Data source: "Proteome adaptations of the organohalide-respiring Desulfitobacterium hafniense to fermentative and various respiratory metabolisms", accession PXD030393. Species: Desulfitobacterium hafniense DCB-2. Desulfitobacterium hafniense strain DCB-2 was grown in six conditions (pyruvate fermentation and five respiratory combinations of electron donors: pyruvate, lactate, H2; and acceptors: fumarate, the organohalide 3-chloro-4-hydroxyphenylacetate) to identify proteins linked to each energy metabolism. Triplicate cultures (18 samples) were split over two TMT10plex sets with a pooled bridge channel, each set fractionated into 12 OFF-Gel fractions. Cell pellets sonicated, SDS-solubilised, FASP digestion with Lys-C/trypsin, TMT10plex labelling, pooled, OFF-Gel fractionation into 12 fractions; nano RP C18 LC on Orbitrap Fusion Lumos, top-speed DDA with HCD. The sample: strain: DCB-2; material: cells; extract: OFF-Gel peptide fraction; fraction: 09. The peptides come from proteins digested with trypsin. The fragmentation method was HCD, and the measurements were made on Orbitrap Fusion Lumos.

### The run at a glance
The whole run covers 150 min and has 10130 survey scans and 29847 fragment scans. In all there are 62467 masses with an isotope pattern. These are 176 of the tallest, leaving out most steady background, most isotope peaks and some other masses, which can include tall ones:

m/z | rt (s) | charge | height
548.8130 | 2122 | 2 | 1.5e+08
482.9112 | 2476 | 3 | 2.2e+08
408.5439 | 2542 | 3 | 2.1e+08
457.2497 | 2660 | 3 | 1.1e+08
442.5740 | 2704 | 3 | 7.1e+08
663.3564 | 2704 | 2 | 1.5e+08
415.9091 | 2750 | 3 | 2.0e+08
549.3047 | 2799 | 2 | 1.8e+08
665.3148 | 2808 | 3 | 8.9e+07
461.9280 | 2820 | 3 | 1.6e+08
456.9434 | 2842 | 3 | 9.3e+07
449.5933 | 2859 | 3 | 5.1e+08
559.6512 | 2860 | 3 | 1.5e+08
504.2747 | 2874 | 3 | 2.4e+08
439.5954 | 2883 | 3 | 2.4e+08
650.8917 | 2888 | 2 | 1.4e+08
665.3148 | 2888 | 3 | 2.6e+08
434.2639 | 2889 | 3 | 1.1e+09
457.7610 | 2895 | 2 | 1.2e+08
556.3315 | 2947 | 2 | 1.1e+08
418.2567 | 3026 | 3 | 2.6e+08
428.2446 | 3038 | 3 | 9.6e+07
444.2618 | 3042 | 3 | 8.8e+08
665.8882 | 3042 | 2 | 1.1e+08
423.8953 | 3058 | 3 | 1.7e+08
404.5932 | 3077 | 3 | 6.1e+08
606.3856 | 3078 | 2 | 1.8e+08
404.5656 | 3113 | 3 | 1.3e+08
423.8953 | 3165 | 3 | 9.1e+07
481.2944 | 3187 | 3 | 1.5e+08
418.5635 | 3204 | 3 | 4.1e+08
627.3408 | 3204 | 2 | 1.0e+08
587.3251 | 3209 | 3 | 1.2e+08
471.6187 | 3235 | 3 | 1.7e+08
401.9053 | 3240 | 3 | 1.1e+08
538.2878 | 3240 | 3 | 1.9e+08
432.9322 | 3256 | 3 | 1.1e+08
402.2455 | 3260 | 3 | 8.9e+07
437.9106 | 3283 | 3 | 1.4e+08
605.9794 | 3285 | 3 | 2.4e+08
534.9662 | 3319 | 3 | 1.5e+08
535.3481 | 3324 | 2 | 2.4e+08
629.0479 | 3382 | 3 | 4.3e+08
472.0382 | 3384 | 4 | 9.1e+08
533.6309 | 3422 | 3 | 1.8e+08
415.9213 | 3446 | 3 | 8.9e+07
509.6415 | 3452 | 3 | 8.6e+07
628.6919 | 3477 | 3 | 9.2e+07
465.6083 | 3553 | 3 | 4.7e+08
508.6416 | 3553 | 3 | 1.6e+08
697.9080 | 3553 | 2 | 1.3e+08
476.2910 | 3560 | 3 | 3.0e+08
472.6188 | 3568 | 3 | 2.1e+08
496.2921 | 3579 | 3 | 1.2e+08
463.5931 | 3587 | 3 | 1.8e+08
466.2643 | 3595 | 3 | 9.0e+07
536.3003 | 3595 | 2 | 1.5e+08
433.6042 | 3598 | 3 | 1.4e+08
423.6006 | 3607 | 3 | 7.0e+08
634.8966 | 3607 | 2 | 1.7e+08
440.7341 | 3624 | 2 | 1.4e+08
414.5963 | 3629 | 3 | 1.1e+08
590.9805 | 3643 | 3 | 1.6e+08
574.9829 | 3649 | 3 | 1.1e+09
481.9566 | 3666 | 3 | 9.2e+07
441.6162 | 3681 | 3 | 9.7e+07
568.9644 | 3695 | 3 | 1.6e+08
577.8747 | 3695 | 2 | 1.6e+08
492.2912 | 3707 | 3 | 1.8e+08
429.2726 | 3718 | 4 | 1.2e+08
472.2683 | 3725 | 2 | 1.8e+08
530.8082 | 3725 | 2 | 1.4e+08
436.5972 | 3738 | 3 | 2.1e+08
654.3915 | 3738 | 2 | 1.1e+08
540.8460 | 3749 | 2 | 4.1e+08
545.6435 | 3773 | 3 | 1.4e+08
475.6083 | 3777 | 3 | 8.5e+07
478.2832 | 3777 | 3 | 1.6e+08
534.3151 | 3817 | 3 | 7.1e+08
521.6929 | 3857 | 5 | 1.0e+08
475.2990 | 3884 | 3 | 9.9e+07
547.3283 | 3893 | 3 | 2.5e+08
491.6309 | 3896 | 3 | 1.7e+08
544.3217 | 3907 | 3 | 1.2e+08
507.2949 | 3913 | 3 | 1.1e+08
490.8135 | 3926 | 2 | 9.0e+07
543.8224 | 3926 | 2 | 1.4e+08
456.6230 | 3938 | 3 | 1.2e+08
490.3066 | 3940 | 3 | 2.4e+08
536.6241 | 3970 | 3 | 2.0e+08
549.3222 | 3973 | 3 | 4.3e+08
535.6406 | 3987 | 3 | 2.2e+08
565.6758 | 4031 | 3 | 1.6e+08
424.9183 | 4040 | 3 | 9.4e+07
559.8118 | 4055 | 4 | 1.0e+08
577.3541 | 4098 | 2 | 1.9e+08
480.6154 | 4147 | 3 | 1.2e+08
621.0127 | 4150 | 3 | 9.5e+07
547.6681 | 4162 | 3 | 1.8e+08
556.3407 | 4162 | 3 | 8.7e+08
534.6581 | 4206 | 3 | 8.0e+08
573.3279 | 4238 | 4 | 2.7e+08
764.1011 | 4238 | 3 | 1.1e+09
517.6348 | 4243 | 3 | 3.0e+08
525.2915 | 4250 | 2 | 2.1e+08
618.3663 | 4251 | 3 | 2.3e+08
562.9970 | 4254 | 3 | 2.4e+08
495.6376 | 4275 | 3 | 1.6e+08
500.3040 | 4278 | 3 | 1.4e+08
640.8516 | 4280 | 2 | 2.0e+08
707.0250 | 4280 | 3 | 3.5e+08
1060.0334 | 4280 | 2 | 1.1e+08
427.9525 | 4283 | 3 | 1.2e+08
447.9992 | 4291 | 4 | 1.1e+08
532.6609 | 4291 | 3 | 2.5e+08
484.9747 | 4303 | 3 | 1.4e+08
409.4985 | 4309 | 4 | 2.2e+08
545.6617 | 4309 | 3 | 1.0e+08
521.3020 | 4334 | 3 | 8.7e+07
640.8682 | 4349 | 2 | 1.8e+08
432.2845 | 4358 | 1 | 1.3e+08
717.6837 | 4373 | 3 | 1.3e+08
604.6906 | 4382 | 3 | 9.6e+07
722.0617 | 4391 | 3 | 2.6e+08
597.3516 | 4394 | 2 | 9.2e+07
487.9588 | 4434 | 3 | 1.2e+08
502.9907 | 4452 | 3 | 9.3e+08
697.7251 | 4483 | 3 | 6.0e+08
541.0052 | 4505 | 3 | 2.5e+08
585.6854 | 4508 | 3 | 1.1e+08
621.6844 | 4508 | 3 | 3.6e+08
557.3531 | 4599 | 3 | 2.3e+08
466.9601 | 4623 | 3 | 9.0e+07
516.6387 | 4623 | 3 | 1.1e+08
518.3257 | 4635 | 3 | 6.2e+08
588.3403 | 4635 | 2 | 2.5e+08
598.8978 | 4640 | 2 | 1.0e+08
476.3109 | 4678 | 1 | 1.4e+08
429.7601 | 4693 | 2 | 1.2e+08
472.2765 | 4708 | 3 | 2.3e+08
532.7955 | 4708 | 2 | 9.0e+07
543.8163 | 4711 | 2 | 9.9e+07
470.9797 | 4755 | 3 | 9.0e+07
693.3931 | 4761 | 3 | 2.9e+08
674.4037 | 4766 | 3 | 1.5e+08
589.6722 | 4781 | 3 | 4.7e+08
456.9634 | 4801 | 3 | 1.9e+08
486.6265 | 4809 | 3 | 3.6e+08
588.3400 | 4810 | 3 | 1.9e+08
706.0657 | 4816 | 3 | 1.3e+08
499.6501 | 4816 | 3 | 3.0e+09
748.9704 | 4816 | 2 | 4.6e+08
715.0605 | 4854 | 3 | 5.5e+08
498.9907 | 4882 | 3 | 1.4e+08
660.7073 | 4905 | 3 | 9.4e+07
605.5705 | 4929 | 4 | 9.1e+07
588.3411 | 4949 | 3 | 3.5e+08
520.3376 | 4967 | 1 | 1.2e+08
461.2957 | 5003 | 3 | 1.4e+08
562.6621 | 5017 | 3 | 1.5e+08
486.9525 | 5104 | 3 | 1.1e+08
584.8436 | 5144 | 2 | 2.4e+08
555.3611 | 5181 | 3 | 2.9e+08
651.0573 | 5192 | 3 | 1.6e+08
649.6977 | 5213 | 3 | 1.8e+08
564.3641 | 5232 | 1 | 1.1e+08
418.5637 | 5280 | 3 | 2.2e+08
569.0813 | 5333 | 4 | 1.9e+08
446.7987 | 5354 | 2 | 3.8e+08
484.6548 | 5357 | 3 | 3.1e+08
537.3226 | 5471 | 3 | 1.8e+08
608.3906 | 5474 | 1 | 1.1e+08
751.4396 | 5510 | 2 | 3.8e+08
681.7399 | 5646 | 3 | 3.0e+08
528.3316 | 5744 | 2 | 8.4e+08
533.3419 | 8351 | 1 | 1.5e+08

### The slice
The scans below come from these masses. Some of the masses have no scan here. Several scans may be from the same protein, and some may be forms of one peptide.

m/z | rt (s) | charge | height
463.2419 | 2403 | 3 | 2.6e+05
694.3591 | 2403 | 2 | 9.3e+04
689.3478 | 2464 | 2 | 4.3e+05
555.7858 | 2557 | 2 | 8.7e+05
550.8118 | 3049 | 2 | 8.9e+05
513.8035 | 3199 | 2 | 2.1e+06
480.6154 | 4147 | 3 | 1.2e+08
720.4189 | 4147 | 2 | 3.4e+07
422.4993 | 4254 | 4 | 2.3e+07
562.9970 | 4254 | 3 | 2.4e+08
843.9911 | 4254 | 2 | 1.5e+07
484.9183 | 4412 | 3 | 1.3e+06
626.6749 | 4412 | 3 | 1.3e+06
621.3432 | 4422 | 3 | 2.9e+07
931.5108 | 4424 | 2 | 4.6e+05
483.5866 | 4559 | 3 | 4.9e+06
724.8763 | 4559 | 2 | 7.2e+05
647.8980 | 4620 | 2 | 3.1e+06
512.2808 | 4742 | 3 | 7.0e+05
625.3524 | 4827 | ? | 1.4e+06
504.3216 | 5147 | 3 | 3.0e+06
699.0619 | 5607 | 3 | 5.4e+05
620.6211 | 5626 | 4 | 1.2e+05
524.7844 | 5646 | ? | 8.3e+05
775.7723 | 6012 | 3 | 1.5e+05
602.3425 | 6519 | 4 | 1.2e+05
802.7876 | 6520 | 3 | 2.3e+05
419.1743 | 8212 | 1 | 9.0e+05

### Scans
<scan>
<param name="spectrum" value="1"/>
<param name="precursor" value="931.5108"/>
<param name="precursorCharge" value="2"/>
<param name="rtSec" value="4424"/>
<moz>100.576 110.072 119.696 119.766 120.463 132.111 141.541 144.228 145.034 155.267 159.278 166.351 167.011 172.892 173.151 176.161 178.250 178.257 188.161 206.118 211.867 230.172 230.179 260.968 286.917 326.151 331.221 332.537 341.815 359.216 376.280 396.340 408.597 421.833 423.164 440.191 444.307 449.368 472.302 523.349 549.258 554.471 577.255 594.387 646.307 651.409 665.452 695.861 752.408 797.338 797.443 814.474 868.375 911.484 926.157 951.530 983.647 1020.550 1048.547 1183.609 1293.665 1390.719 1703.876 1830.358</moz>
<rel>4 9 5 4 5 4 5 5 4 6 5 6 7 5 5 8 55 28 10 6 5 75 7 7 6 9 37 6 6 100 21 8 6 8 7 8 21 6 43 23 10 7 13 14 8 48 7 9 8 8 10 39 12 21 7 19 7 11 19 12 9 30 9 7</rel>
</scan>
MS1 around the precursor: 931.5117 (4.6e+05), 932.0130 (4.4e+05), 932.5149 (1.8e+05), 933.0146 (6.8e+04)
ID: [TMT6plex]-ELPGGNNHYGAFK[TMT6plex]
Posterior probability: 99%
Other candidates: -
Annotated peaks: 376.280: y1, 523.349: y2, 594.387: y3, 651.409: y4, 814.474: y5, 951.530: y6, 1293.665: y10, 1390.719: y11, 695.861: y11^2, 752.408: y12^2, 359.216: b1, 472.302: b2, 797.443: b6, 911.484: b7, 1048.547: b8, 331.221: a1, 444.307: a2, 1020.550: a8, 326.151: int. PGGN, 440.191: int. PGGNN, 577.255: int. PGGNNH, 110.072: imm. H, 230.172: cleaved tag

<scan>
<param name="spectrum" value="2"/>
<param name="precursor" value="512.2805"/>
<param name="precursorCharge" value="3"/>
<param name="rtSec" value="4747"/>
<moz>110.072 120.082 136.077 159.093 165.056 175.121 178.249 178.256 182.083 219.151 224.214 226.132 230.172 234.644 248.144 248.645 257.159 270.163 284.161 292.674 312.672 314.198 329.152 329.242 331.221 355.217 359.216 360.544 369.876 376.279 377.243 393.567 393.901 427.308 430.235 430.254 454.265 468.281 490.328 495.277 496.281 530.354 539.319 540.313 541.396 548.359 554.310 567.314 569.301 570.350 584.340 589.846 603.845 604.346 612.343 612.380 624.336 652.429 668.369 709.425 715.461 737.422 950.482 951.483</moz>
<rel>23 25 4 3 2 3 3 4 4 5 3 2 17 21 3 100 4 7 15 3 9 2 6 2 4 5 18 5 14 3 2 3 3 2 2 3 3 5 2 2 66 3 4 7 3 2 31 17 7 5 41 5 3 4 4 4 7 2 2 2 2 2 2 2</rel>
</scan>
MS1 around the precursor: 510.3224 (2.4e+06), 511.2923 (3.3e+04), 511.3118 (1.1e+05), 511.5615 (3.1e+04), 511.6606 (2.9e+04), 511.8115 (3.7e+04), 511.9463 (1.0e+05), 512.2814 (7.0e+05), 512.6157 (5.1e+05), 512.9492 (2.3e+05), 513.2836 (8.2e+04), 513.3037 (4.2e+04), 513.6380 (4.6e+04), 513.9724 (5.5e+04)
ID: not identified

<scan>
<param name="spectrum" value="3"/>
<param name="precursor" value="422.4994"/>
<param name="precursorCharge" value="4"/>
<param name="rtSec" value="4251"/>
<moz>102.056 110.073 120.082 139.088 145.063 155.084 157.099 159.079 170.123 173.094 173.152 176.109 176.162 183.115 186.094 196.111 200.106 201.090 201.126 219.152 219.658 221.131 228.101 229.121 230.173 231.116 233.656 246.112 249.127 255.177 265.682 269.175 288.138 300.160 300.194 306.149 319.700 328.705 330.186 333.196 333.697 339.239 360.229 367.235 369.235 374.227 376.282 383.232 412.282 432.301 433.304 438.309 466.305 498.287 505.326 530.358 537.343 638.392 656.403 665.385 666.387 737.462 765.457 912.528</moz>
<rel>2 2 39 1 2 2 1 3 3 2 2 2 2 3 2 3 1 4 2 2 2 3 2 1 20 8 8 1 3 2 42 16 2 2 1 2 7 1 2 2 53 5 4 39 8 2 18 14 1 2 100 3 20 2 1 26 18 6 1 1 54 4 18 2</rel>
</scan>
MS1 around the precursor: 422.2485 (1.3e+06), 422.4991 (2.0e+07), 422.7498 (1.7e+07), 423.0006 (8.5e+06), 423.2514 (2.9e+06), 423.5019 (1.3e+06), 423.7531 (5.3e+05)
ID: [TMT6plex]-HVAEVFTGSPGK[TMT6plex]
Posterior probability: 99%
Other candidates: -
Annotated peaks: 376.282: y1, 433.304: y2, 530.358: y3, 265.682: y3^2, 367.235: b1, 466.305: b2, 233.656: b2^2, 537.343: b3, 269.175: b3^2, 666.387: b4, 333.697: b4^2, 765.457: b5, 383.232: b5^2, 912.528: b6, 300.194: y4-18^2, 656.403: y5-18, 328.705: y5-18^2, 374.227: b5-18^2, 498.287: b7-18^2, 339.239: a1, 438.309: a2, 638.392: a4, 737.462: a5, 145.063: int. GS, 155.084: int. PG, 159.079: int. TG, 173.094: int. AE-28, 201.090: int. AE, 201.126: int. EV-28, 221.131: int. FT-28, 228.101: int. TGS-18, 229.121: int. EV, 231.116: int. FT-18, 246.112: int. TGS, 249.127: int. FT, 288.138: int. FTG-18, 300.160: int. VAE, 306.149: int. FTG, 102.056: imm. E, 110.073: imm. H, 120.082: imm. F, 230.173: cleaved tag

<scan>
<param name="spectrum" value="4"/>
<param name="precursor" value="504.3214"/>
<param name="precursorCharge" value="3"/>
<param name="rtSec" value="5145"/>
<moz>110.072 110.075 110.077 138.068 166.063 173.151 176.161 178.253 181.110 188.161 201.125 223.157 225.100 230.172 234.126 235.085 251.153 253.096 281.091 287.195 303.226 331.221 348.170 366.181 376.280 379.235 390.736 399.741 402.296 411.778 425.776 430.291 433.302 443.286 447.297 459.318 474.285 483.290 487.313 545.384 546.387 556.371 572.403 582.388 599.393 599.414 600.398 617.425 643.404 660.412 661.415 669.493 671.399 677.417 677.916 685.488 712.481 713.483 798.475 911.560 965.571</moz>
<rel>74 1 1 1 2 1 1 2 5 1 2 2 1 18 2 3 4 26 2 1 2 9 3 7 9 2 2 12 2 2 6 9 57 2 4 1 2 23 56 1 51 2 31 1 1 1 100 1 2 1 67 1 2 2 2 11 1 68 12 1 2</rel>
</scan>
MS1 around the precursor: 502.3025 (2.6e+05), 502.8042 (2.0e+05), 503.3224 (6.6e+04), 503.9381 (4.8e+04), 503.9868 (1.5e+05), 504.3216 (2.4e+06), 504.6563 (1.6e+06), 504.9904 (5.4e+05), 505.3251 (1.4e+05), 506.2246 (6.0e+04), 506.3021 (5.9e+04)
ID: [TMT6plex]-TVGLLHDIGK[TMT6plex]
Posterior probability: 99%
Other candidates: -
Annotated peaks: 376.280: y1, 433.302: y2, 546.387: y3, 661.415: y4, 798.475: y5, 399.741: y5^2, 911.560: y6, 331.221: b1, 430.291: b2, 487.313: b3, 600.398: b4, 713.483: b5, 425.776: b6^2, 965.571: b7, 483.290: b7^2, 643.404: y4-18, 390.736: y5-18^2, 582.388: b4-18, 474.285: b7-18^2, 303.226: a1, 402.296: a2, 459.318: a3, 572.403: a4, 685.488: a5, 223.157: int. LH-28, 225.100: int. HD-28, 251.153: int. LH, 253.096: int. HD, 366.181: int. LHD, 110.072: imm. H, 230.172: cleaved tag

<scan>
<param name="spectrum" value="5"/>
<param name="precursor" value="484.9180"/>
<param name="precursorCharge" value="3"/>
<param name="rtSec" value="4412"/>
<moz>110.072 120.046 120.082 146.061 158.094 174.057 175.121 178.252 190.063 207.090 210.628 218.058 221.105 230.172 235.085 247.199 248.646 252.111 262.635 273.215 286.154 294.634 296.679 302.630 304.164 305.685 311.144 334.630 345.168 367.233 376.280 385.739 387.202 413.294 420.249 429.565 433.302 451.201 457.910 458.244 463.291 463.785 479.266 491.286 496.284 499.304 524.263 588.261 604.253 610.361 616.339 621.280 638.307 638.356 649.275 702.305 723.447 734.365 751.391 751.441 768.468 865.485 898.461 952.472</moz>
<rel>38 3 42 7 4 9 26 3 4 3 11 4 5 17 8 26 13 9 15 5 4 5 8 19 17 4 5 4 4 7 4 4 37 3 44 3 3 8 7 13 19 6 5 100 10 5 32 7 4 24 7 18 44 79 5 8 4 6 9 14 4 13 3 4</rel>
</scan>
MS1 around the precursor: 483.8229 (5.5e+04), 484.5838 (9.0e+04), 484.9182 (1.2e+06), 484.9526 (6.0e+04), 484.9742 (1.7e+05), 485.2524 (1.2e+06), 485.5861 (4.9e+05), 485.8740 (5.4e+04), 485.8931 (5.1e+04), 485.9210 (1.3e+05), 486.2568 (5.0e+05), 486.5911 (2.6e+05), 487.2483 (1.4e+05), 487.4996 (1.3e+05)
ID: [TMT6plex]-W[Trp->Kynurenin]AFINHM[Oxidation]ER
Posterior probability: 90%
Other candidates: -
Annotated peaks: 175.121: y1, 304.164: y2, 451.201: y3, 588.261: y4, 294.634: y4^2, 702.305: y5, 420.249: b1, 491.286: b2, 638.356: b3, 751.441: b4, 865.485: b5, 158.094: y1-17, 286.154: y2-18, 387.202: y3-64, 524.263: y4-64, 262.635: y4-64^2, 638.307: y5-64, 751.391: y6-64, 898.461: y7-64, 463.291: a2, 610.361: a3, 723.447: a4, 252.111: int. NH, 110.072: imm. H, 120.082: imm. F, 230.172: cleaved tag

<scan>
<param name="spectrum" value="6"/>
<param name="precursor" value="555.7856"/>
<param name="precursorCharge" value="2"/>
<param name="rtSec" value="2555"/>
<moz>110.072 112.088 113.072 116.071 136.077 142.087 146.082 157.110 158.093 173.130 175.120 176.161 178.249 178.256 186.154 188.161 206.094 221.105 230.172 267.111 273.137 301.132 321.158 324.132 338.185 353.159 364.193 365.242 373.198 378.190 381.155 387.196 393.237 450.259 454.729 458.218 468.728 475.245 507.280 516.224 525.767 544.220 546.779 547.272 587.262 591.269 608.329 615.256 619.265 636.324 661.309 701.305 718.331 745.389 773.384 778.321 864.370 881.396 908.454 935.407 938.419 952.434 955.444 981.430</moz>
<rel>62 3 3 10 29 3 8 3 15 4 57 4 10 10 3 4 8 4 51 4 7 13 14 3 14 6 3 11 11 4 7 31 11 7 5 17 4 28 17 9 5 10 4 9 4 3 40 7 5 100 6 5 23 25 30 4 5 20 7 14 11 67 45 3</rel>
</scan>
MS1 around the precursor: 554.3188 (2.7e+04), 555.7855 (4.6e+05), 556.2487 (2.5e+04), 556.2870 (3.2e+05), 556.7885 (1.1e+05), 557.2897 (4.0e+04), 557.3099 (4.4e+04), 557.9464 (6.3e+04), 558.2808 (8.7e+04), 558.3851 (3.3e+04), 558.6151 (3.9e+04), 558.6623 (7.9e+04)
ID: [TMT6plex]-YGGEHYR
Posterior probability: 99%
Other candidates: -
Annotated peaks: 175.120: y1, 338.185: y2, 475.245: y3, 661.309: y5, 718.331: y6, 393.237: b1, 450.259: b2, 507.280: b3, 636.324: b4, 773.384: b5, 387.196: b5^2, 468.728: b6^2, 157.110: y1-18, 158.093: y1-17, 321.158: y2-17, 458.218: y3-17, 587.262: y4-17, 701.305: y6-17, 378.190: b5-18^2, 365.242: a1, 608.329: a4, 745.389: a5, 546.779: prec-18^2, 547.272: prec-17^2, 267.111: int. EH, 273.137: int. HY-28, 301.132: int. HY, 324.132: int. GEH, 381.155: int. GGEH, 110.072: imm. H, 112.088: imm. R-17, 136.077: imm. Y, 230.172: cleaved tag

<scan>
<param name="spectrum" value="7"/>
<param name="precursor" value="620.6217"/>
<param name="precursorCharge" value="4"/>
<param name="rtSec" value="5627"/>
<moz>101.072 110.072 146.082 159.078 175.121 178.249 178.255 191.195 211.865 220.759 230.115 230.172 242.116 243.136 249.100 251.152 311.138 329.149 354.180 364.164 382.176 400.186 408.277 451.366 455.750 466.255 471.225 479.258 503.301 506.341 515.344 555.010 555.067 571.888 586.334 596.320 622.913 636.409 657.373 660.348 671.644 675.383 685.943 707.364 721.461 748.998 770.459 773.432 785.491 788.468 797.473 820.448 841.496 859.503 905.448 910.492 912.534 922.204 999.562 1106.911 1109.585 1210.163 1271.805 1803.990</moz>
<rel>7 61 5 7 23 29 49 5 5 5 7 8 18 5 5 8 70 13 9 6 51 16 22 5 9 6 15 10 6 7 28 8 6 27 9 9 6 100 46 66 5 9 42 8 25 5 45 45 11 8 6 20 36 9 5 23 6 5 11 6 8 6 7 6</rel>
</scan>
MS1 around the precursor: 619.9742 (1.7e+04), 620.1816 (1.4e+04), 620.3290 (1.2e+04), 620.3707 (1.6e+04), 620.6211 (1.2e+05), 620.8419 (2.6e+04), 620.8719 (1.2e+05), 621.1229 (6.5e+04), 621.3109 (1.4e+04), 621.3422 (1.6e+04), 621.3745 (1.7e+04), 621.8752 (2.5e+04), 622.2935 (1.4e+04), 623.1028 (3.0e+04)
ID: [TMT6plex]-K[TMT6plex]IDLTLEVAQHLGNNTVR
Posterior probability: 99%
Other candidates: -
Annotated peaks: 175.121: y1, 660.348: y6, 773.432: y7, 910.492: y8, 455.750: y8^2, 1109.585: y10, 408.277: b3^2, 515.344: b5^2, 571.888: b6^2, 1271.805: b7, 636.409: b7^2, 685.943: b8^2, 721.461: b9^2, 785.491: b10^2, 596.320: y11-17^2, 506.341: b5-18^2, 243.136: int. LE, 251.152: int. HL, 101.072: imm. Q, 110.072: imm. H, 230.172: cleaved tag

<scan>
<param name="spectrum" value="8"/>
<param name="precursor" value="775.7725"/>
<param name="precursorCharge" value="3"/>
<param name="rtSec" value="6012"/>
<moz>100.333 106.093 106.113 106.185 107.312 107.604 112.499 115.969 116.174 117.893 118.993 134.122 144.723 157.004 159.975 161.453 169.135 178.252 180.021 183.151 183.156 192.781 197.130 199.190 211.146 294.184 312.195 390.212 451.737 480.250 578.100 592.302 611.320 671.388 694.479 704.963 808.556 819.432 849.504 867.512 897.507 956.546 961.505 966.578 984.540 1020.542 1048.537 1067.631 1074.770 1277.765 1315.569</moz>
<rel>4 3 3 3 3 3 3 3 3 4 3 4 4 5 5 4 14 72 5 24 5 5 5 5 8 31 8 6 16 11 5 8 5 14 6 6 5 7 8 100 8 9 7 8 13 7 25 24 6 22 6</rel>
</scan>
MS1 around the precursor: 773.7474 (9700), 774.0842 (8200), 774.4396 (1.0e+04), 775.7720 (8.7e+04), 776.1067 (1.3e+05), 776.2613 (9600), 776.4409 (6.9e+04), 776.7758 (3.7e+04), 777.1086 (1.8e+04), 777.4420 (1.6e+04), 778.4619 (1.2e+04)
ID: [TMT6plex]-GM[Dioxidation]AALNTGAPITVPVGPATLGR
Posterior probability: 40%
Other candidates: -
Annotated peaks: 671.388: y7, 867.512: y9, 966.578: y10, 1067.631: y11, 1277.765: y13, 592.302: b4, 819.432: b6, 1048.537: b9, 849.504: y9-18, 1020.542: a9, 294.184: int. PIT-18, 312.195: int. PIT

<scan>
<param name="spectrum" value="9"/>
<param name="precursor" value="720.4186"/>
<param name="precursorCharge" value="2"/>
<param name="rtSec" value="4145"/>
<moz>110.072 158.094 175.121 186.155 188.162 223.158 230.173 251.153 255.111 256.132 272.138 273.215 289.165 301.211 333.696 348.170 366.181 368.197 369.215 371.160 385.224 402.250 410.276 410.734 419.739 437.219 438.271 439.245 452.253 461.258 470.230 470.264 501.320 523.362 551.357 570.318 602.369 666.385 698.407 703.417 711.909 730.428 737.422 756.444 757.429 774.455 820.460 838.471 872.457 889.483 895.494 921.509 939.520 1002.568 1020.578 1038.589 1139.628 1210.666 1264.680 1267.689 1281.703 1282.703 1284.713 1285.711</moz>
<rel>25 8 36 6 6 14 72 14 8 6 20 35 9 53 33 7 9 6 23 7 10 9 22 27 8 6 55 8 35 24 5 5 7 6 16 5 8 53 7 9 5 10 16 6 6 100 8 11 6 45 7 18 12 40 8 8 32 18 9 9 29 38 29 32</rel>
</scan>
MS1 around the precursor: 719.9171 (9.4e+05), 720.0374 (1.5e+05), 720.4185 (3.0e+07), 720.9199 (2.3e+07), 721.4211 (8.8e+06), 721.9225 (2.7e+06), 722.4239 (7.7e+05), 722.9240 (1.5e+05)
ID: [TMT6plex]-AHLDATTVLNR
Posterior probability: 99%
Other candidates: -
Annotated peaks: 175.121: y1, 289.165: y2, 402.250: y3, 501.320: y4, 602.369: y5, 703.417: y6, 774.455: y7, 889.483: y8, 1002.568: y9, 1139.628: y10, 570.318: y10^2, 301.211: b1, 438.271: b2, 551.357: b3, 666.385: b4, 737.422: b5, 369.215: b5^2, 838.471: b6, 419.739: b6^2, 939.520: b7, 470.264: b7^2, 1038.589: b8, 158.094: y1-17, 272.138: y2-17, 385.224: y3-17, 756.444: y7-18, 757.429: y7-17, 872.457: y8-17, 820.460: b6-18, 410.734: b6-18^2, 921.509: b7-18, 461.258: b7-18^2, 1020.578: b8-18, 273.215: a1, 410.276: a2, 523.362: a3, 711.909: prec-17^2, 223.158: int. HL-28, 251.153: int. HL, 366.181: int. HLD, 437.219: int. HLDA, 110.072: imm. H, 230.173: cleaved tag

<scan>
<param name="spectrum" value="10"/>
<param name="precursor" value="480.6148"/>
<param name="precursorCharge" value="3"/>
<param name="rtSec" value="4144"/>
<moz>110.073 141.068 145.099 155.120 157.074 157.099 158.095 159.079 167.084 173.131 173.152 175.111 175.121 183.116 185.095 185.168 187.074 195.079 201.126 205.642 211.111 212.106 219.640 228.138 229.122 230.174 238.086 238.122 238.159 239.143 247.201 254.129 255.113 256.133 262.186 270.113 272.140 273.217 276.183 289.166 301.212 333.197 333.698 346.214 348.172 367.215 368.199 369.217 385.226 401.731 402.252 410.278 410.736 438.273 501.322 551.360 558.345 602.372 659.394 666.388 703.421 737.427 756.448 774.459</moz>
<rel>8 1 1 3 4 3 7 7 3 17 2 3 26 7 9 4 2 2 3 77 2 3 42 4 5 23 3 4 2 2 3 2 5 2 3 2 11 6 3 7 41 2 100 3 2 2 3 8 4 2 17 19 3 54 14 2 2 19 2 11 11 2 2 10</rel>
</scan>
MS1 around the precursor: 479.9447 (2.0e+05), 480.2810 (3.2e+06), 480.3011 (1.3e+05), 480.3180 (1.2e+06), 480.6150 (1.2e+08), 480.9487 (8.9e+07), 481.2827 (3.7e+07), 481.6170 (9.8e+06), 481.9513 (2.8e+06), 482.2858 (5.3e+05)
Same neutral mass as scan 9, in a different charge state and at about the same time. Recurring here: scan 9's b5^2, y1, y2, y3, y4, y5, y6 and y7.
ID: [TMT6plex]-AHLDATTVLNR
Posterior probability: 99%
Other candidates: -
Annotated peaks: 175.121: y1, 289.166: y2, 402.252: y3, 501.322: y4, 602.372: y5, 703.421: y6, 774.459: y7, 301.212: b1, 438.273: b2, 219.640: b2^2, 551.360: b3, 276.183: b3^2, 666.388: b4, 333.698: b4^2, 737.427: b5, 369.217: b5^2, 158.095: y1-17, 272.140: y2-17, 385.226: y3-17, 756.448: y7-18, 410.736: b6-18^2, 273.217: a1, 410.278: a2, 159.079: int. DA-28, 173.131: int. TV-28, 183.116: int. TV-18, 187.074: int. DA, 201.126: int. TV, 228.138: int. LN, 229.122: int. LD, 110.073: imm. H, 230.174: cleaved tag

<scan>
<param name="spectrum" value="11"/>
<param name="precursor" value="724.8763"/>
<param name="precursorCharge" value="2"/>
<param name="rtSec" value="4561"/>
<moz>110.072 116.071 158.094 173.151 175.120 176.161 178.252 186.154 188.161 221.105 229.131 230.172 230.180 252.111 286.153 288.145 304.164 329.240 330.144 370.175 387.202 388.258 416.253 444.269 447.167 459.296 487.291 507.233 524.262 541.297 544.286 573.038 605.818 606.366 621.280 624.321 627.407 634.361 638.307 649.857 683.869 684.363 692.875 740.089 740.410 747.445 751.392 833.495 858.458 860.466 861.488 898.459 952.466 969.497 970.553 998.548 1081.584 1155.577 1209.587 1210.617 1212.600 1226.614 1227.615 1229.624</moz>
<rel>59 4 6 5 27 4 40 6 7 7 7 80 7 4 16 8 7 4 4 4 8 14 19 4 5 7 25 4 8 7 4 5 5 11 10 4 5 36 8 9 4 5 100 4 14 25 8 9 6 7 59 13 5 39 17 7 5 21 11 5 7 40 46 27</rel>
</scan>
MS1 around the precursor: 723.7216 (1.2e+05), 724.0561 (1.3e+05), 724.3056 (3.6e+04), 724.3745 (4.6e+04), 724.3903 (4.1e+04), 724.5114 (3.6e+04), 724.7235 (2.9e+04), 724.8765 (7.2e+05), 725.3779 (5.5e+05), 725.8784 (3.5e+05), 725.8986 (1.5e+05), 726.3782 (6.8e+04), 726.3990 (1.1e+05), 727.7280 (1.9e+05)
Against scan 5, the neutral mass is about 3.99 Da lighter. The peaks in common include scan 5's y1 and y2. Shifted by that mass: scan 5's b1 to 416.253, b2 to 487.291, b3 to 634.361, b4 to 747.445, b5 to 861.488.
ID: [TMT6plex]-WAFINHM[Oxidation]ER
Posterior probability: 99%
Other candidates: -
Annotated peaks: 175.120: y1, 304.164: y2, 416.253: b1, 487.291: b2, 634.361: b3, 747.445: b4, 861.488: b5, 998.548: b6, 158.094: y1-17, 286.153: y2-18, 387.202: y3-64, 524.262: y4-64, 638.307: y5-64, 751.392: y6-64, 898.459: y7-64, 969.497: y8-64, 1081.584: b7-64, 388.258: a1, 459.296: a2, 606.366: a3, 833.495: a5, 970.553: a6, 692.875: prec-64^2, 110.072: imm. H, 230.172: cleaved tag

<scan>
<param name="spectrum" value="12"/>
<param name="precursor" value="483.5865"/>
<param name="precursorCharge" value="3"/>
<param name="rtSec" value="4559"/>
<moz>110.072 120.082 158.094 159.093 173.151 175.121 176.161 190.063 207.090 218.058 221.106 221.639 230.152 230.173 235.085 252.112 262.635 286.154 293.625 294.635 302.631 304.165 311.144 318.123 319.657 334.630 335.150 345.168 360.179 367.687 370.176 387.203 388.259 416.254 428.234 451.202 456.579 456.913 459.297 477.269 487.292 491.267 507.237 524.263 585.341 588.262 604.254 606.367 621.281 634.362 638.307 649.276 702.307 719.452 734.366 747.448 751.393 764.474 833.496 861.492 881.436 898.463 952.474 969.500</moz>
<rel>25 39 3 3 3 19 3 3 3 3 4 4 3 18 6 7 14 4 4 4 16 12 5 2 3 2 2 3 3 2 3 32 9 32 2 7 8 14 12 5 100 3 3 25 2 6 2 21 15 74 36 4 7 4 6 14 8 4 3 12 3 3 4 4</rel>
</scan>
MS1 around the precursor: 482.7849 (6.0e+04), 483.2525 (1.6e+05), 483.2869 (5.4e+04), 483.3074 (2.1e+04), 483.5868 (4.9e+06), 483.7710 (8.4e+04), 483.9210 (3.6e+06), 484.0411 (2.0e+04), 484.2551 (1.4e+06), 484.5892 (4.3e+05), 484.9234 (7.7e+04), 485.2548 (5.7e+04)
Same neutral mass as scan 11, at another charge and at about the same time. The peaks in common include scan 11's b1, b2, b3, b4, b5, y1 and y2.
ID: [TMT6plex]-WAFINHM[Oxidation]ER
Posterior probability: 99%
Other candidates: -
Annotated peaks: 175.121: y1, 304.165: y2, 451.202: y3, 588.262: y4, 294.635: y4^2, 702.307: y5, 416.254: b1, 487.292: b2, 634.362: b3, 747.448: b4, 861.492: b5, 158.094: y1-17, 286.154: y2-18, 387.203: y3-64, 524.263: y4-64, 262.635: y4-64^2, 638.307: y5-64, 751.393: y6-64, 898.463: y7-64, 969.500: y8-64, 491.267: b6-17^2, 388.259: a1, 459.297: a2, 606.367: a3, 719.452: a4, 833.496: a5, 252.112: int. NH, 110.072: imm. H, 120.082: imm. F, 159.093: imm. W, 230.173: cleaved tag

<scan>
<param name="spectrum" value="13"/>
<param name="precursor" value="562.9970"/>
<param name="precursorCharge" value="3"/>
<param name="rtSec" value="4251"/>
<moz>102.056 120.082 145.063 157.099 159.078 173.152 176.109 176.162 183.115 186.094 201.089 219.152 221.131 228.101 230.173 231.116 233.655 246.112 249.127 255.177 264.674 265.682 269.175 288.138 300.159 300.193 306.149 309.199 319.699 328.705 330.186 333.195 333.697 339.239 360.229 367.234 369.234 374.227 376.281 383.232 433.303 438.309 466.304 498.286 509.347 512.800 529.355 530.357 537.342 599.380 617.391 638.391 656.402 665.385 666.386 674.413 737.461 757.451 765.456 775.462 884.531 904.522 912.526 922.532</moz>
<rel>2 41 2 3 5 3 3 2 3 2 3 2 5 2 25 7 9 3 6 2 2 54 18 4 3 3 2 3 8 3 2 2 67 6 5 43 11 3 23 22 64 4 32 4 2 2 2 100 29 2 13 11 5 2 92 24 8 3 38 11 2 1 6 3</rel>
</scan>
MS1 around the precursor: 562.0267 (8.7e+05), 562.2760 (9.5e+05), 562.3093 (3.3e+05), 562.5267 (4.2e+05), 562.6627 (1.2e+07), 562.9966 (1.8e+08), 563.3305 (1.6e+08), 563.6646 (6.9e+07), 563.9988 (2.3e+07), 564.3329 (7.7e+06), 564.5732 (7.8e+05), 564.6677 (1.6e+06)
Same neutral mass as scan 3, at another charge and at about the same time. The peaks in common include that scan's b4^2, b5, b5^2, b6, y1, y2, y3 and y3^2.
ID: [TMT6plex]-HVAEVFTGSPGK[TMT6plex]
Posterior probability: 99%
Other candidates: -
Annotated peaks: 376.281: y1, 433.303: y2, 530.357: y3, 265.682: y3^2, 617.391: y4, 309.199: y4^2, 674.413: y5, 775.462: y6, 922.532: y7, 367.234: b1, 466.304: b2, 233.655: b2^2, 537.342: b3, 269.175: b3^2, 666.386: b4, 333.697: b4^2, 765.456: b5, 383.232: b5^2, 912.526: b6, 599.380: y4-18, 300.193: y4-18^2, 656.402: y5-18, 328.705: y5-18^2, 757.451: y6-18, 904.522: y7-18, 374.227: b5-18^2, 498.286: b7-18^2, 339.239: a1, 438.309: a2, 509.347: a3, 638.391: a4, 737.461: a5, 884.531: a6, 145.063: int. GS, 159.078: int. TG, 201.089: int. AE, 221.131: int. FT-28, 228.101: int. TGS-18, 231.116: int. FT-18, 246.112: int. TGS, 249.127: int. FT, 288.138: int. FTG-18, 300.159: int. VAE, 306.149: int. FTG, 102.056: imm. E, 120.082: imm. F, 230.173: cleaved tag

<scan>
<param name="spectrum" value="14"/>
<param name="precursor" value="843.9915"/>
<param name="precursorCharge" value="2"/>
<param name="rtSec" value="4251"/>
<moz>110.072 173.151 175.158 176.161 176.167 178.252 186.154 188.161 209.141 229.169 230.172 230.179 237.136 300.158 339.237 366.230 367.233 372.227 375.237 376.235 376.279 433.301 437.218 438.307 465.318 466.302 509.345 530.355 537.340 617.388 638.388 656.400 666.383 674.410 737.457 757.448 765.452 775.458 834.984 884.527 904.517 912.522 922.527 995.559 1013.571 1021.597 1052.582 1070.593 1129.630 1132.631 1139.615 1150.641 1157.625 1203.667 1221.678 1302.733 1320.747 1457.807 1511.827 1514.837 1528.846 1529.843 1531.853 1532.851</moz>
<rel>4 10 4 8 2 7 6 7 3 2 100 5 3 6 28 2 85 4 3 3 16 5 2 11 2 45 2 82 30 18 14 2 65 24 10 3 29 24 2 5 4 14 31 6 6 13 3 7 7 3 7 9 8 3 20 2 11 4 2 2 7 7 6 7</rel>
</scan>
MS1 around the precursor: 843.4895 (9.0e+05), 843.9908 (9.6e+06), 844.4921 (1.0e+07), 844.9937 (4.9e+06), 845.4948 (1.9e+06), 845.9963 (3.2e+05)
The same neutral mass as scan 3, at another charge and at about the same time. The peaks in common include scan 3's b2, b3, b4, b5, b6, y1, y2 and y3.
ID: [TMT6plex]-HVAEVFTGSPGK[TMT6plex]
Posterior probability: 99%
Other candidates: -
Annotated peaks: 376.279: y1, 433.301: y2, 530.355: y3, 617.388: y4, 674.410: y5, 775.458: y6, 922.527: y7, 1021.597: y8, 1150.641: y9, 1221.678: y10, 1320.747: y11, 367.233: b1, 466.302: b2, 537.340: b3, 666.383: b4, 765.452: b5, 912.522: b6, 1013.571: b7, 1070.593: b8, 1157.625: b9, 656.400: y5-18, 757.448: y6-18, 904.517: y7-18, 1132.631: y9-18, 1203.667: y10-18, 1302.733: y11-18, 995.559: b7-18, 1052.582: b8-18, 1139.615: b9-18, 339.237: a1, 438.307: a2, 509.345: a3, 638.388: a4, 737.457: a5, 884.527: a6, 1129.630: a9, 834.984: prec-18^2, 300.158: int. VAE, 110.072: imm. H, 230.172: cleaved tag

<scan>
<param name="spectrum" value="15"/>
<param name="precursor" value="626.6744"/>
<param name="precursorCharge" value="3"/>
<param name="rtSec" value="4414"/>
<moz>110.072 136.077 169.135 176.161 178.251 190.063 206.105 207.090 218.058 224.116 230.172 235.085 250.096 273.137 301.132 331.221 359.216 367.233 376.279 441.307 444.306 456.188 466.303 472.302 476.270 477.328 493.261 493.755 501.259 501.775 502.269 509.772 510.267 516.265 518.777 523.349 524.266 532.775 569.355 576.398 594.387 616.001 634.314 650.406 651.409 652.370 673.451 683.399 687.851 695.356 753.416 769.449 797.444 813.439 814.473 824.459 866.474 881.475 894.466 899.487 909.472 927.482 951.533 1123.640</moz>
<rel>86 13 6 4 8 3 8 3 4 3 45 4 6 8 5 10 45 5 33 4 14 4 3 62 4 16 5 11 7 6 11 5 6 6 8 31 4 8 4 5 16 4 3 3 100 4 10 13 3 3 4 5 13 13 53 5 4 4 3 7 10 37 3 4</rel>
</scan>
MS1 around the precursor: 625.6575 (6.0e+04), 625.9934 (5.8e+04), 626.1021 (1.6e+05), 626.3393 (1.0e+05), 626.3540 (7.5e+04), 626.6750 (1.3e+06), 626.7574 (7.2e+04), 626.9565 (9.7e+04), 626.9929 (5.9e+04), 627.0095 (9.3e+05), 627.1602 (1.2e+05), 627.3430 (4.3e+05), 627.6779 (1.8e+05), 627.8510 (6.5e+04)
ID: no peptide assigned

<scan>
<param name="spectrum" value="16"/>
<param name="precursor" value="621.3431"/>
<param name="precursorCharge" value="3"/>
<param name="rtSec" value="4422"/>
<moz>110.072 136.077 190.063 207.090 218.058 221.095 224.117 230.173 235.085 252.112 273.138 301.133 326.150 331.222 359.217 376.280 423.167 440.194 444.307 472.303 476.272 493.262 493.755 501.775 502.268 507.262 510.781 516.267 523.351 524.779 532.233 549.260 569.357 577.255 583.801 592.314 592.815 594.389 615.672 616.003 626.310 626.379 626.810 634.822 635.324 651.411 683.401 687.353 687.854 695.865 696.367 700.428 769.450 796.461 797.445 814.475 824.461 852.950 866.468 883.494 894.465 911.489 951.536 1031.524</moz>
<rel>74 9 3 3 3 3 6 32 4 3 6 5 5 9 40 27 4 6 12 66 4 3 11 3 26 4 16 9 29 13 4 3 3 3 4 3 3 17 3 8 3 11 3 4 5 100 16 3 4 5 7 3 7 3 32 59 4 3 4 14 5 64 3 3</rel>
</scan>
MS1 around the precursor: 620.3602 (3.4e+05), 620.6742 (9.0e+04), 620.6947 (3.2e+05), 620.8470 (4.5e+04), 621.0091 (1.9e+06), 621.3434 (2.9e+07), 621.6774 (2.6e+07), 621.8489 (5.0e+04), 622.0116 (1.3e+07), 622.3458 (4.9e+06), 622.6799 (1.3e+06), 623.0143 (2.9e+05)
The same neutral mass as scan 1, at another charge and at about the same time. Recurring here: scan 1's b7, y1, y2, y3, y4, y5, y6 and y11^2.
ID: [TMT6plex]-ELPGGNNHYGAFK[TMT6plex]
Posterior probability: 99%
Other candidates: -
Annotated peaks: 376.280: y1, 523.351: y2, 594.389: y3, 651.411: y4, 814.475: y5, 951.536: y6, 476.272: y6^2, 695.865: y11^2, 359.217: b1, 472.303: b2, 569.357: b3, 626.379: b4, 683.401: b5, 797.445: b6, 911.489: b7, 524.779: b8^2, 634.822: b10^2, 687.353: y11-17^2, 894.465: b7-17, 1031.524: b8-17, 516.267: b8-17^2, 626.310: b10-17^2, 331.222: a1, 444.307: a2, 769.450: a6, 883.494: a7, 615.672: prec-17^3, 221.095: int. YG, 224.117: int. NH-28, 252.112: int. NH, 273.138: int. HY-28, 301.133: int. HY, 326.150: int. PGGN, 440.194: int. PGGNN, 577.255: int. PGGNNH, 110.072: imm. H, 136.077: imm. Y, 230.173: cleaved tag, 626.810: b10-17^2 13C, 635.324: b10^2 13C, 687.854: y11-17^2 13C, 696.367: y11^2 13C

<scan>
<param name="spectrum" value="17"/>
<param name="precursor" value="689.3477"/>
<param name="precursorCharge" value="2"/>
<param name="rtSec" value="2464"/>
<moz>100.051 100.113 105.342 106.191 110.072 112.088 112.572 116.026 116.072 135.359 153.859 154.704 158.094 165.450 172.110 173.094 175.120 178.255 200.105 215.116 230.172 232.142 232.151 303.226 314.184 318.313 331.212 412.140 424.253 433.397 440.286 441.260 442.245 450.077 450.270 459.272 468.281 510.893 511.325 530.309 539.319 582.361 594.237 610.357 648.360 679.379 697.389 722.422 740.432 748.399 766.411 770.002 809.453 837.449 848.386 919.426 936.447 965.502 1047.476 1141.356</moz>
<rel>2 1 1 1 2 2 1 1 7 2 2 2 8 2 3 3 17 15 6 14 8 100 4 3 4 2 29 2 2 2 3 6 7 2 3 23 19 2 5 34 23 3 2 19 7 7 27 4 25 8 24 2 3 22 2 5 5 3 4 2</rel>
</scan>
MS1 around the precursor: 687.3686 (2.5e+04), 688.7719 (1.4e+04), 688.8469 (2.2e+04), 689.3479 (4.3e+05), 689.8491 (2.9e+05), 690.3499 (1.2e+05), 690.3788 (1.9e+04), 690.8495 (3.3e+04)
ID: [TMT6plex]-THAASC[Trioxidation]AQVGR
Posterior probability: 90%
Other candidates: -
Annotated peaks: 175.120: y1, 232.142: y2, 331.212: y3, 459.272: y4, 530.309: y5, 468.281: b2, 539.319: b3, 610.357: b4, 697.389: b5, 848.386: b6, 919.426: b7, 1047.476: b8, 158.094: y1-17, 215.116: y2-17, 314.184: y3-17, 441.260: y4-18, 442.245: y4-17, 450.270: b2-18, 679.379: b5-18, 303.226: a1, 440.286: a2, 511.325: a3, 582.361: a4, 172.110: int. AQ-28, 200.105: int. AQ, 110.072: imm. H, 112.088: imm. R-17, 230.172: cleaved tag

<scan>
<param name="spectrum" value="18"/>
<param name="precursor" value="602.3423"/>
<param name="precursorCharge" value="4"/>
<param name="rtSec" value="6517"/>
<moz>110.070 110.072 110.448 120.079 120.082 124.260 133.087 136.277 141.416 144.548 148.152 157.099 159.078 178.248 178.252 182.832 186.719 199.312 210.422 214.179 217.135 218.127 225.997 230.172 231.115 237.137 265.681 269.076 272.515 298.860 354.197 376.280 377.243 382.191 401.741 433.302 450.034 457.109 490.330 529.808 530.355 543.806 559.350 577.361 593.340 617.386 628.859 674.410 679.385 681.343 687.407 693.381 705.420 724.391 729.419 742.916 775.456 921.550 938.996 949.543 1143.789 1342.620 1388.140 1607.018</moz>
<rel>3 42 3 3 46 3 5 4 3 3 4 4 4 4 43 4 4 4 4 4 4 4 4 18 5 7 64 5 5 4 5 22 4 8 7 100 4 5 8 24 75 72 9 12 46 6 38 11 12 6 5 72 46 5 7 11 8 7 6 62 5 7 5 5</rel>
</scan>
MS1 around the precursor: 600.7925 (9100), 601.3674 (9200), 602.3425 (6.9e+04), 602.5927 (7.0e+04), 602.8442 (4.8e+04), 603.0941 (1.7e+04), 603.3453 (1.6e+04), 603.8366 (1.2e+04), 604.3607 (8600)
Relative to scan 13, the neutral mass is about 719.37 Da heavier. The peaks in common include scan 13's y1, y2, y3, y3^2, y4, y5 and y6. Shifted by that mass, divided by the ion's charge: that scan's b2^2 to 593.340 (b8^2 here), b3^2 to 628.859 (b9^2 here), b4^2 to 693.381 (b10^2 here), b5^2 to 742.916 (b11^2 here).
ID: [TMT6plex]-FLSQPFHVAEVFTGSPGK[TMT6plex]
Posterior probability: 99%
Other candidates: -
Annotated peaks: 376.280: y1, 433.302: y2, 530.355: y3, 265.681: y3^2, 617.386: y4, 674.410: y5, 775.456: y6, 377.243: b1, 490.330: b2, 577.361: b3, 705.420: b4, 949.543: b6, 543.806: b7^2, 593.340: b8^2, 628.859: b9^2, 693.381: b10^2, 742.916: b11^2, 938.996: b15^2, 559.350: b3-18, 687.407: b4-18, 921.550: a6, 159.078: int. TG, 237.137: int. HV, 382.191: int. PFH, 681.343: int. PFHVAE, 110.072: imm. H, 120.082: imm. F, 230.172: cleaved tag

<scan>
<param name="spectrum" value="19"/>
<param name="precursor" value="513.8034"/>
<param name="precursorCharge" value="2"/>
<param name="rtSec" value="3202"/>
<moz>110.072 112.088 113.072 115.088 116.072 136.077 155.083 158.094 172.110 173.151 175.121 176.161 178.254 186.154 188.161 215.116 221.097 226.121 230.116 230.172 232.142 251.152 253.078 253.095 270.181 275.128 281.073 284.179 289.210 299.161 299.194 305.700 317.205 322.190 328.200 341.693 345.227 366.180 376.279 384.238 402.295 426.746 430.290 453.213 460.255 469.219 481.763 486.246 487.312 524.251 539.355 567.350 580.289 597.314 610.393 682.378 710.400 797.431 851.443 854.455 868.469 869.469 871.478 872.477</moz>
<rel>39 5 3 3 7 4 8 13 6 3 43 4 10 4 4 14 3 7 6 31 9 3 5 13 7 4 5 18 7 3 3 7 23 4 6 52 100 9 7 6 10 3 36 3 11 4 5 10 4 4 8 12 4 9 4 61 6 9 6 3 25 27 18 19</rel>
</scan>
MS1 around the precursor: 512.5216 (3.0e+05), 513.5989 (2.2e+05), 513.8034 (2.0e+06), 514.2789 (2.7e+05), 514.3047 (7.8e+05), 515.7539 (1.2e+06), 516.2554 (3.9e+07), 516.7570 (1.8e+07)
ID: [TMT6plex]-SLHDIGR
Posterior probability: 99%
Other candidates: -
Annotated peaks: 175.121: y1, 232.142: y2, 345.227: y3, 460.255: y4, 597.314: y5, 299.161: y5^2, 710.400: y6, 317.205: b1, 430.290: b2, 567.350: b3, 682.378: b4, 341.693: b4^2, 426.746: b6^2, 158.094: y1-17, 215.116: y2-17, 328.200: y3-17, 580.289: y5-17, 289.210: a1, 402.295: a2, 539.355: a3, 251.152: int. LH, 253.095: int. HD, 366.180: int. LHD, 110.072: imm. H, 112.088: imm. R-17, 230.172: cleaved tag

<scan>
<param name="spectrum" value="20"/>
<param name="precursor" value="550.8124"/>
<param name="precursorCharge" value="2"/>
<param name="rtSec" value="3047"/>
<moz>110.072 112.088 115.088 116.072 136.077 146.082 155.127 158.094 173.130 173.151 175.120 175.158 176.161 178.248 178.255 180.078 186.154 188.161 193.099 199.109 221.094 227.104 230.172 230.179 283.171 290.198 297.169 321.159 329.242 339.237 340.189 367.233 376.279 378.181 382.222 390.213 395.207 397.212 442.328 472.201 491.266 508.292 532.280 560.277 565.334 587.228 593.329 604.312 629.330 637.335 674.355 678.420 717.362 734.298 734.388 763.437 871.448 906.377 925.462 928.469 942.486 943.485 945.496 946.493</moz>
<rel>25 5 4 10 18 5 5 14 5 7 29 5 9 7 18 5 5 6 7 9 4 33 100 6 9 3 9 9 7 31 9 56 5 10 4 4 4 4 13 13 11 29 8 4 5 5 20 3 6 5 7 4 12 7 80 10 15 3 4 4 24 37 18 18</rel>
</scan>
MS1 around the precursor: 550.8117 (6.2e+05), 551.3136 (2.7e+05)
ID: [TMT6plex]-HPEIGYR
Posterior probability: 99%
Other candidates: -
Annotated peaks: 175.120: y1, 395.207: y3, 508.292: y4, 637.335: y5, 734.388: y6, 367.233: b1, 593.329: b3, 763.437: b5, 382.222: b5^2, 158.094: y1-17, 321.159: y2-17, 378.181: y3-17, 491.266: y4-17, 717.362: y6-17, 339.237: a1, 565.334: a3, 193.099: int. GY-28, 199.109: int. PE-28, 221.094: int. GY, 227.104: int. PE, 340.189: int. PEI, 397.212: int. PEIG, 560.277: int. PEIGY, 110.072: imm. H, 112.088: imm. R-17, 136.077: imm. Y, 230.172: cleaved tag

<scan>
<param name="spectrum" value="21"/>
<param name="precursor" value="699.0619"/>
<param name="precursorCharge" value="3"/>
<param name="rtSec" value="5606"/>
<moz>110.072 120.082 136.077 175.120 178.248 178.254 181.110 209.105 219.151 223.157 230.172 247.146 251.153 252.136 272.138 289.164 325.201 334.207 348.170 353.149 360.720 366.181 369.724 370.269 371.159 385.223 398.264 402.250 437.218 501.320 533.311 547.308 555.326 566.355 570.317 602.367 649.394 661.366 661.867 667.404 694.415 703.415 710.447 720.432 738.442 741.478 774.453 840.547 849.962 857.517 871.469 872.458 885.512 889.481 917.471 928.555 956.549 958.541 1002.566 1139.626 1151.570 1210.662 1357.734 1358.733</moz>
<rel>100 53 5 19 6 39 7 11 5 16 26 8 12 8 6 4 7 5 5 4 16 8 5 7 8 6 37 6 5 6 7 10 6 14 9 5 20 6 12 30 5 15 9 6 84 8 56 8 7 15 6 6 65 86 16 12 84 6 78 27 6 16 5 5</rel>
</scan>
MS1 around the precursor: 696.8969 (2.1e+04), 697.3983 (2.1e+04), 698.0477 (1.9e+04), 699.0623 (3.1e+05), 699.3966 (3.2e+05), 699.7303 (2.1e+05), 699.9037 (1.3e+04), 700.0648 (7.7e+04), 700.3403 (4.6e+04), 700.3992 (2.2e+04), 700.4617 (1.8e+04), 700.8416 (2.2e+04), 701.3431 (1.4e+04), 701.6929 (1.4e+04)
Against scan 9, the neutral mass is about 655.34 Da heavier. Shared peaks include that scan's y4, y5, y6, y7, y8, y9, y10 and y10^2. Shifted by that mass: scan 9's b1 to 956.549 (b8 here).
ID: [TMT6plex]-PAPATAFAHLDATTVLNR
Posterior probability: 99%
Other candidates: -
Annotated peaks: 175.120: y1, 289.164: y2, 402.250: y3, 501.320: y4, 602.367: y5, 703.415: y6, 774.453: y7, 889.481: y8, 1002.566: y9, 1139.626: y10, 570.317: y10^2, 1210.662: y11, 1357.734: y12, 398.264: b2, 566.355: b4, 667.404: b5, 738.442: b6, 885.512: b7, 956.549: b8, 547.308: b9^2, 661.366: b11^2, 272.138: y2-17, 385.223: y3-17, 871.469: y8-18, 872.458: y8-17, 649.394: b5-18, 720.432: b6-18, 370.269: a2, 710.447: a6, 857.517: a7, 928.555: a8, 181.110: int. AH-28, 209.105: int. AH, 223.157: int. HL-28, 251.153: int. HL, 366.181: int. HLD, 437.218: int. AHLD, 110.072: imm. H, 120.082: imm. F, 230.172: cleaved tag, 1358.733: y12 13C

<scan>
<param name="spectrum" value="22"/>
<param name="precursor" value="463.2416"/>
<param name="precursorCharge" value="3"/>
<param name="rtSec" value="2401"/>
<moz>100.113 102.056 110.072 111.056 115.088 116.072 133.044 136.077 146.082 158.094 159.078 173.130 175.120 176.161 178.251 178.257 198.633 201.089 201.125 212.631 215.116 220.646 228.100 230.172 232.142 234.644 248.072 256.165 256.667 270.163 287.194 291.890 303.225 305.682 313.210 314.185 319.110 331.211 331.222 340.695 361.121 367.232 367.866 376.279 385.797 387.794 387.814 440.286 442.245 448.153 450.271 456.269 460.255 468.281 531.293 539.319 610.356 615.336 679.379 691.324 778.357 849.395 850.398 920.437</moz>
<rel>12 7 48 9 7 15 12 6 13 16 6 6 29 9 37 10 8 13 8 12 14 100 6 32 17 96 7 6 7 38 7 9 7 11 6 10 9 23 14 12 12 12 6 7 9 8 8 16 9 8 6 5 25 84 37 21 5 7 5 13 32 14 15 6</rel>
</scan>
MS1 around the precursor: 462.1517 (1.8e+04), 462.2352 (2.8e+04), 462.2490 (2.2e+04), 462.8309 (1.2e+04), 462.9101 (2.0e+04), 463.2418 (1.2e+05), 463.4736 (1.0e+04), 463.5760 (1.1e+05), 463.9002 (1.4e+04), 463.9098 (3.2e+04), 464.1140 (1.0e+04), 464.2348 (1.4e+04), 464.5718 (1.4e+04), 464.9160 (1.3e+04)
Relative to scan 17, the neutral mass is about 10.02 Da heavier. The peaks in common include that scan's b2, b3, b4, y1, y2 and y3.
ID: [TMT6plex]-THAASC[Carbamidomethyl]AQ[Deamidated]VGR
Posterior probability: 99%
Other candidates: -
Annotated peaks: 175.120: y1, 232.142: y2, 331.211: y3, 460.255: y4, 531.293: y5, 691.324: y6, 778.357: y7, 849.395: y8, 920.437: y9, 331.222: b1, 468.281: b2, 234.644: b2^2, 539.319: b3, 270.163: b3^2, 610.356: b4, 305.682: b4^2, 158.094: y1-17, 215.116: y2-17, 314.185: y3-17, 442.245: y4-18, 450.271: b2-18, 679.379: b5-18, 303.225: a1, 440.286: a2, 159.078: int. AS, 201.089: int. AQ[Deamidated], 248.072: int. SC[Carbamidomethyl], 319.110: int. ASC[Carbamidomethyl], 361.121: int. C[Carbamidomethyl]AQ[Deamidated], 448.153: int. SC[Carbamidomethyl]AQ[Deamidated], 110.072: imm. H, 133.044: imm. C(cam), 230.172: cleaved tag

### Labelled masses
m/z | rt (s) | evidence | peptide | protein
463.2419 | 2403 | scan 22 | [TMT6plex]-THAASC[Carbamidomethyl]AQ[Deamidated]VGR | Metal dependent phosphohydrolase (B8FU78)
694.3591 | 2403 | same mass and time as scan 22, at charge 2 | [TMT6plex]-THAASC[Carbamidomethyl]AQ[Deamidated]VGR | Metal dependent phosphohydrolase (B8FU78)
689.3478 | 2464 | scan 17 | [TMT6plex]-THAASC[Trioxidation]AQVGR | Metal dependent phosphohydrolase (B8FU78)
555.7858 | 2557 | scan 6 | [TMT6plex]-YGGEHYR | DUF3786 domain-containing protein (B8FV80)
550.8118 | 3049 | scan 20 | [TMT6plex]-HPEIGYR | Diguanylate cyclase and metal dependent phosphohydrolase (B8FST4)
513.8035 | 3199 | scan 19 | [TMT6plex]-SLHDIGR | Metal dependent phosphohydrolase (B8FU78)
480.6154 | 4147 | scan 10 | [TMT6plex]-AHLDATTVLNR | atpD
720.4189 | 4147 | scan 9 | [TMT6plex]-AHLDATTVLNR | atpD
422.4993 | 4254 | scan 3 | [TMT6plex]-HVAEVFTGSPGK[TMT6plex] | atpD
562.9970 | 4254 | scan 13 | [TMT6plex]-HVAEVFTGSPGK[TMT6plex] | atpD
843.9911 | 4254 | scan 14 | [TMT6plex]-HVAEVFTGSPGK[TMT6plex] | atpD
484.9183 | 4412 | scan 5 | [TMT6plex]-W[Trp->Kynurenin]AFINHM[Oxidation]ER | Metal dependent phosphohydrolase (B8FU78)
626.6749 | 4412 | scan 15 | unknown | -
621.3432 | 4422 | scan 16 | [TMT6plex]-ELPGGNNHYGAFK[TMT6plex] | DUF3786 domain-containing protein (B8FV80)
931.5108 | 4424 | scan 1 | [TMT6plex]-ELPGGNNHYGAFK[TMT6plex] | DUF3786 domain-containing protein (B8FV80)
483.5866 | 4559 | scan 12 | [TMT6plex]-WAFINHM[Oxidation]ER | Metal dependent phosphohydrolase (B8FU78)
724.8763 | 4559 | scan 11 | [TMT6plex]-WAFINHM[Oxidation]ER | Metal dependent phosphohydrolase (B8FU78)
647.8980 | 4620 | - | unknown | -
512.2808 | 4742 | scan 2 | unknown | -
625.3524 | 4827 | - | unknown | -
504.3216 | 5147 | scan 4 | [TMT6plex]-TVGLLHDIGK[TMT6plex] | Diguanylate cyclase and metal dependent phosphohydrolase (B8FST4)
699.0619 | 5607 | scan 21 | [TMT6plex]-PAPATAFAHLDATTVLNR | atpD
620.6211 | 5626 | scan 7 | [TMT6plex]-K[TMT6plex]IDLTLEVAQHLGNNTVR | atpD
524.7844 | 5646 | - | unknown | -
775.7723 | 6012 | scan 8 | [TMT6plex]-GM[Dioxidation]AALNTGAPITVPVGPATLGR (only a guess) | atpD, if the peptide is right
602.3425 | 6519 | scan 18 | [TMT6plex]-FLSQPFHVAEVFTGSPGK[TMT6plex] | atpD
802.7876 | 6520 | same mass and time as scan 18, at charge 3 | [TMT6plex]-FLSQPFHVAEVFTGSPGK[TMT6plex] | atpD
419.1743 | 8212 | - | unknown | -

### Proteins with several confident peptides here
- Scans 1, 6 and 16: 2 peptides of DUF3786 domain-containing protein (Dhaf_2562, B8FV80). These scans cover residues 45-51 and 92-104 of its 201 residues.
- Scans 3, 7, 9, 10, 13, 14, 18 and 21: 5 peptides of ATP synthase subunit beta (atpD, B8FZ34). These scans cover residues 38-55, 310-327 and 403-420 of its 465 residues. Scan 8 may belong here too.
- Scans 4 and 20: 2 peptides of Diguanylate cyclase and metal dependent phosphohydrolase (Dhaf_2264, B8FST4). These scans cover residues 575-584 and 609-615 of its 719 residues.
- Scans 5, 11, 12, 17, 19 and 22: 3 peptides of Metal dependent phosphohydrolase (Dhaf_2464, B8FU78). These scans cover residues 3-11, 35-45 and 63-69 of its 159 residues.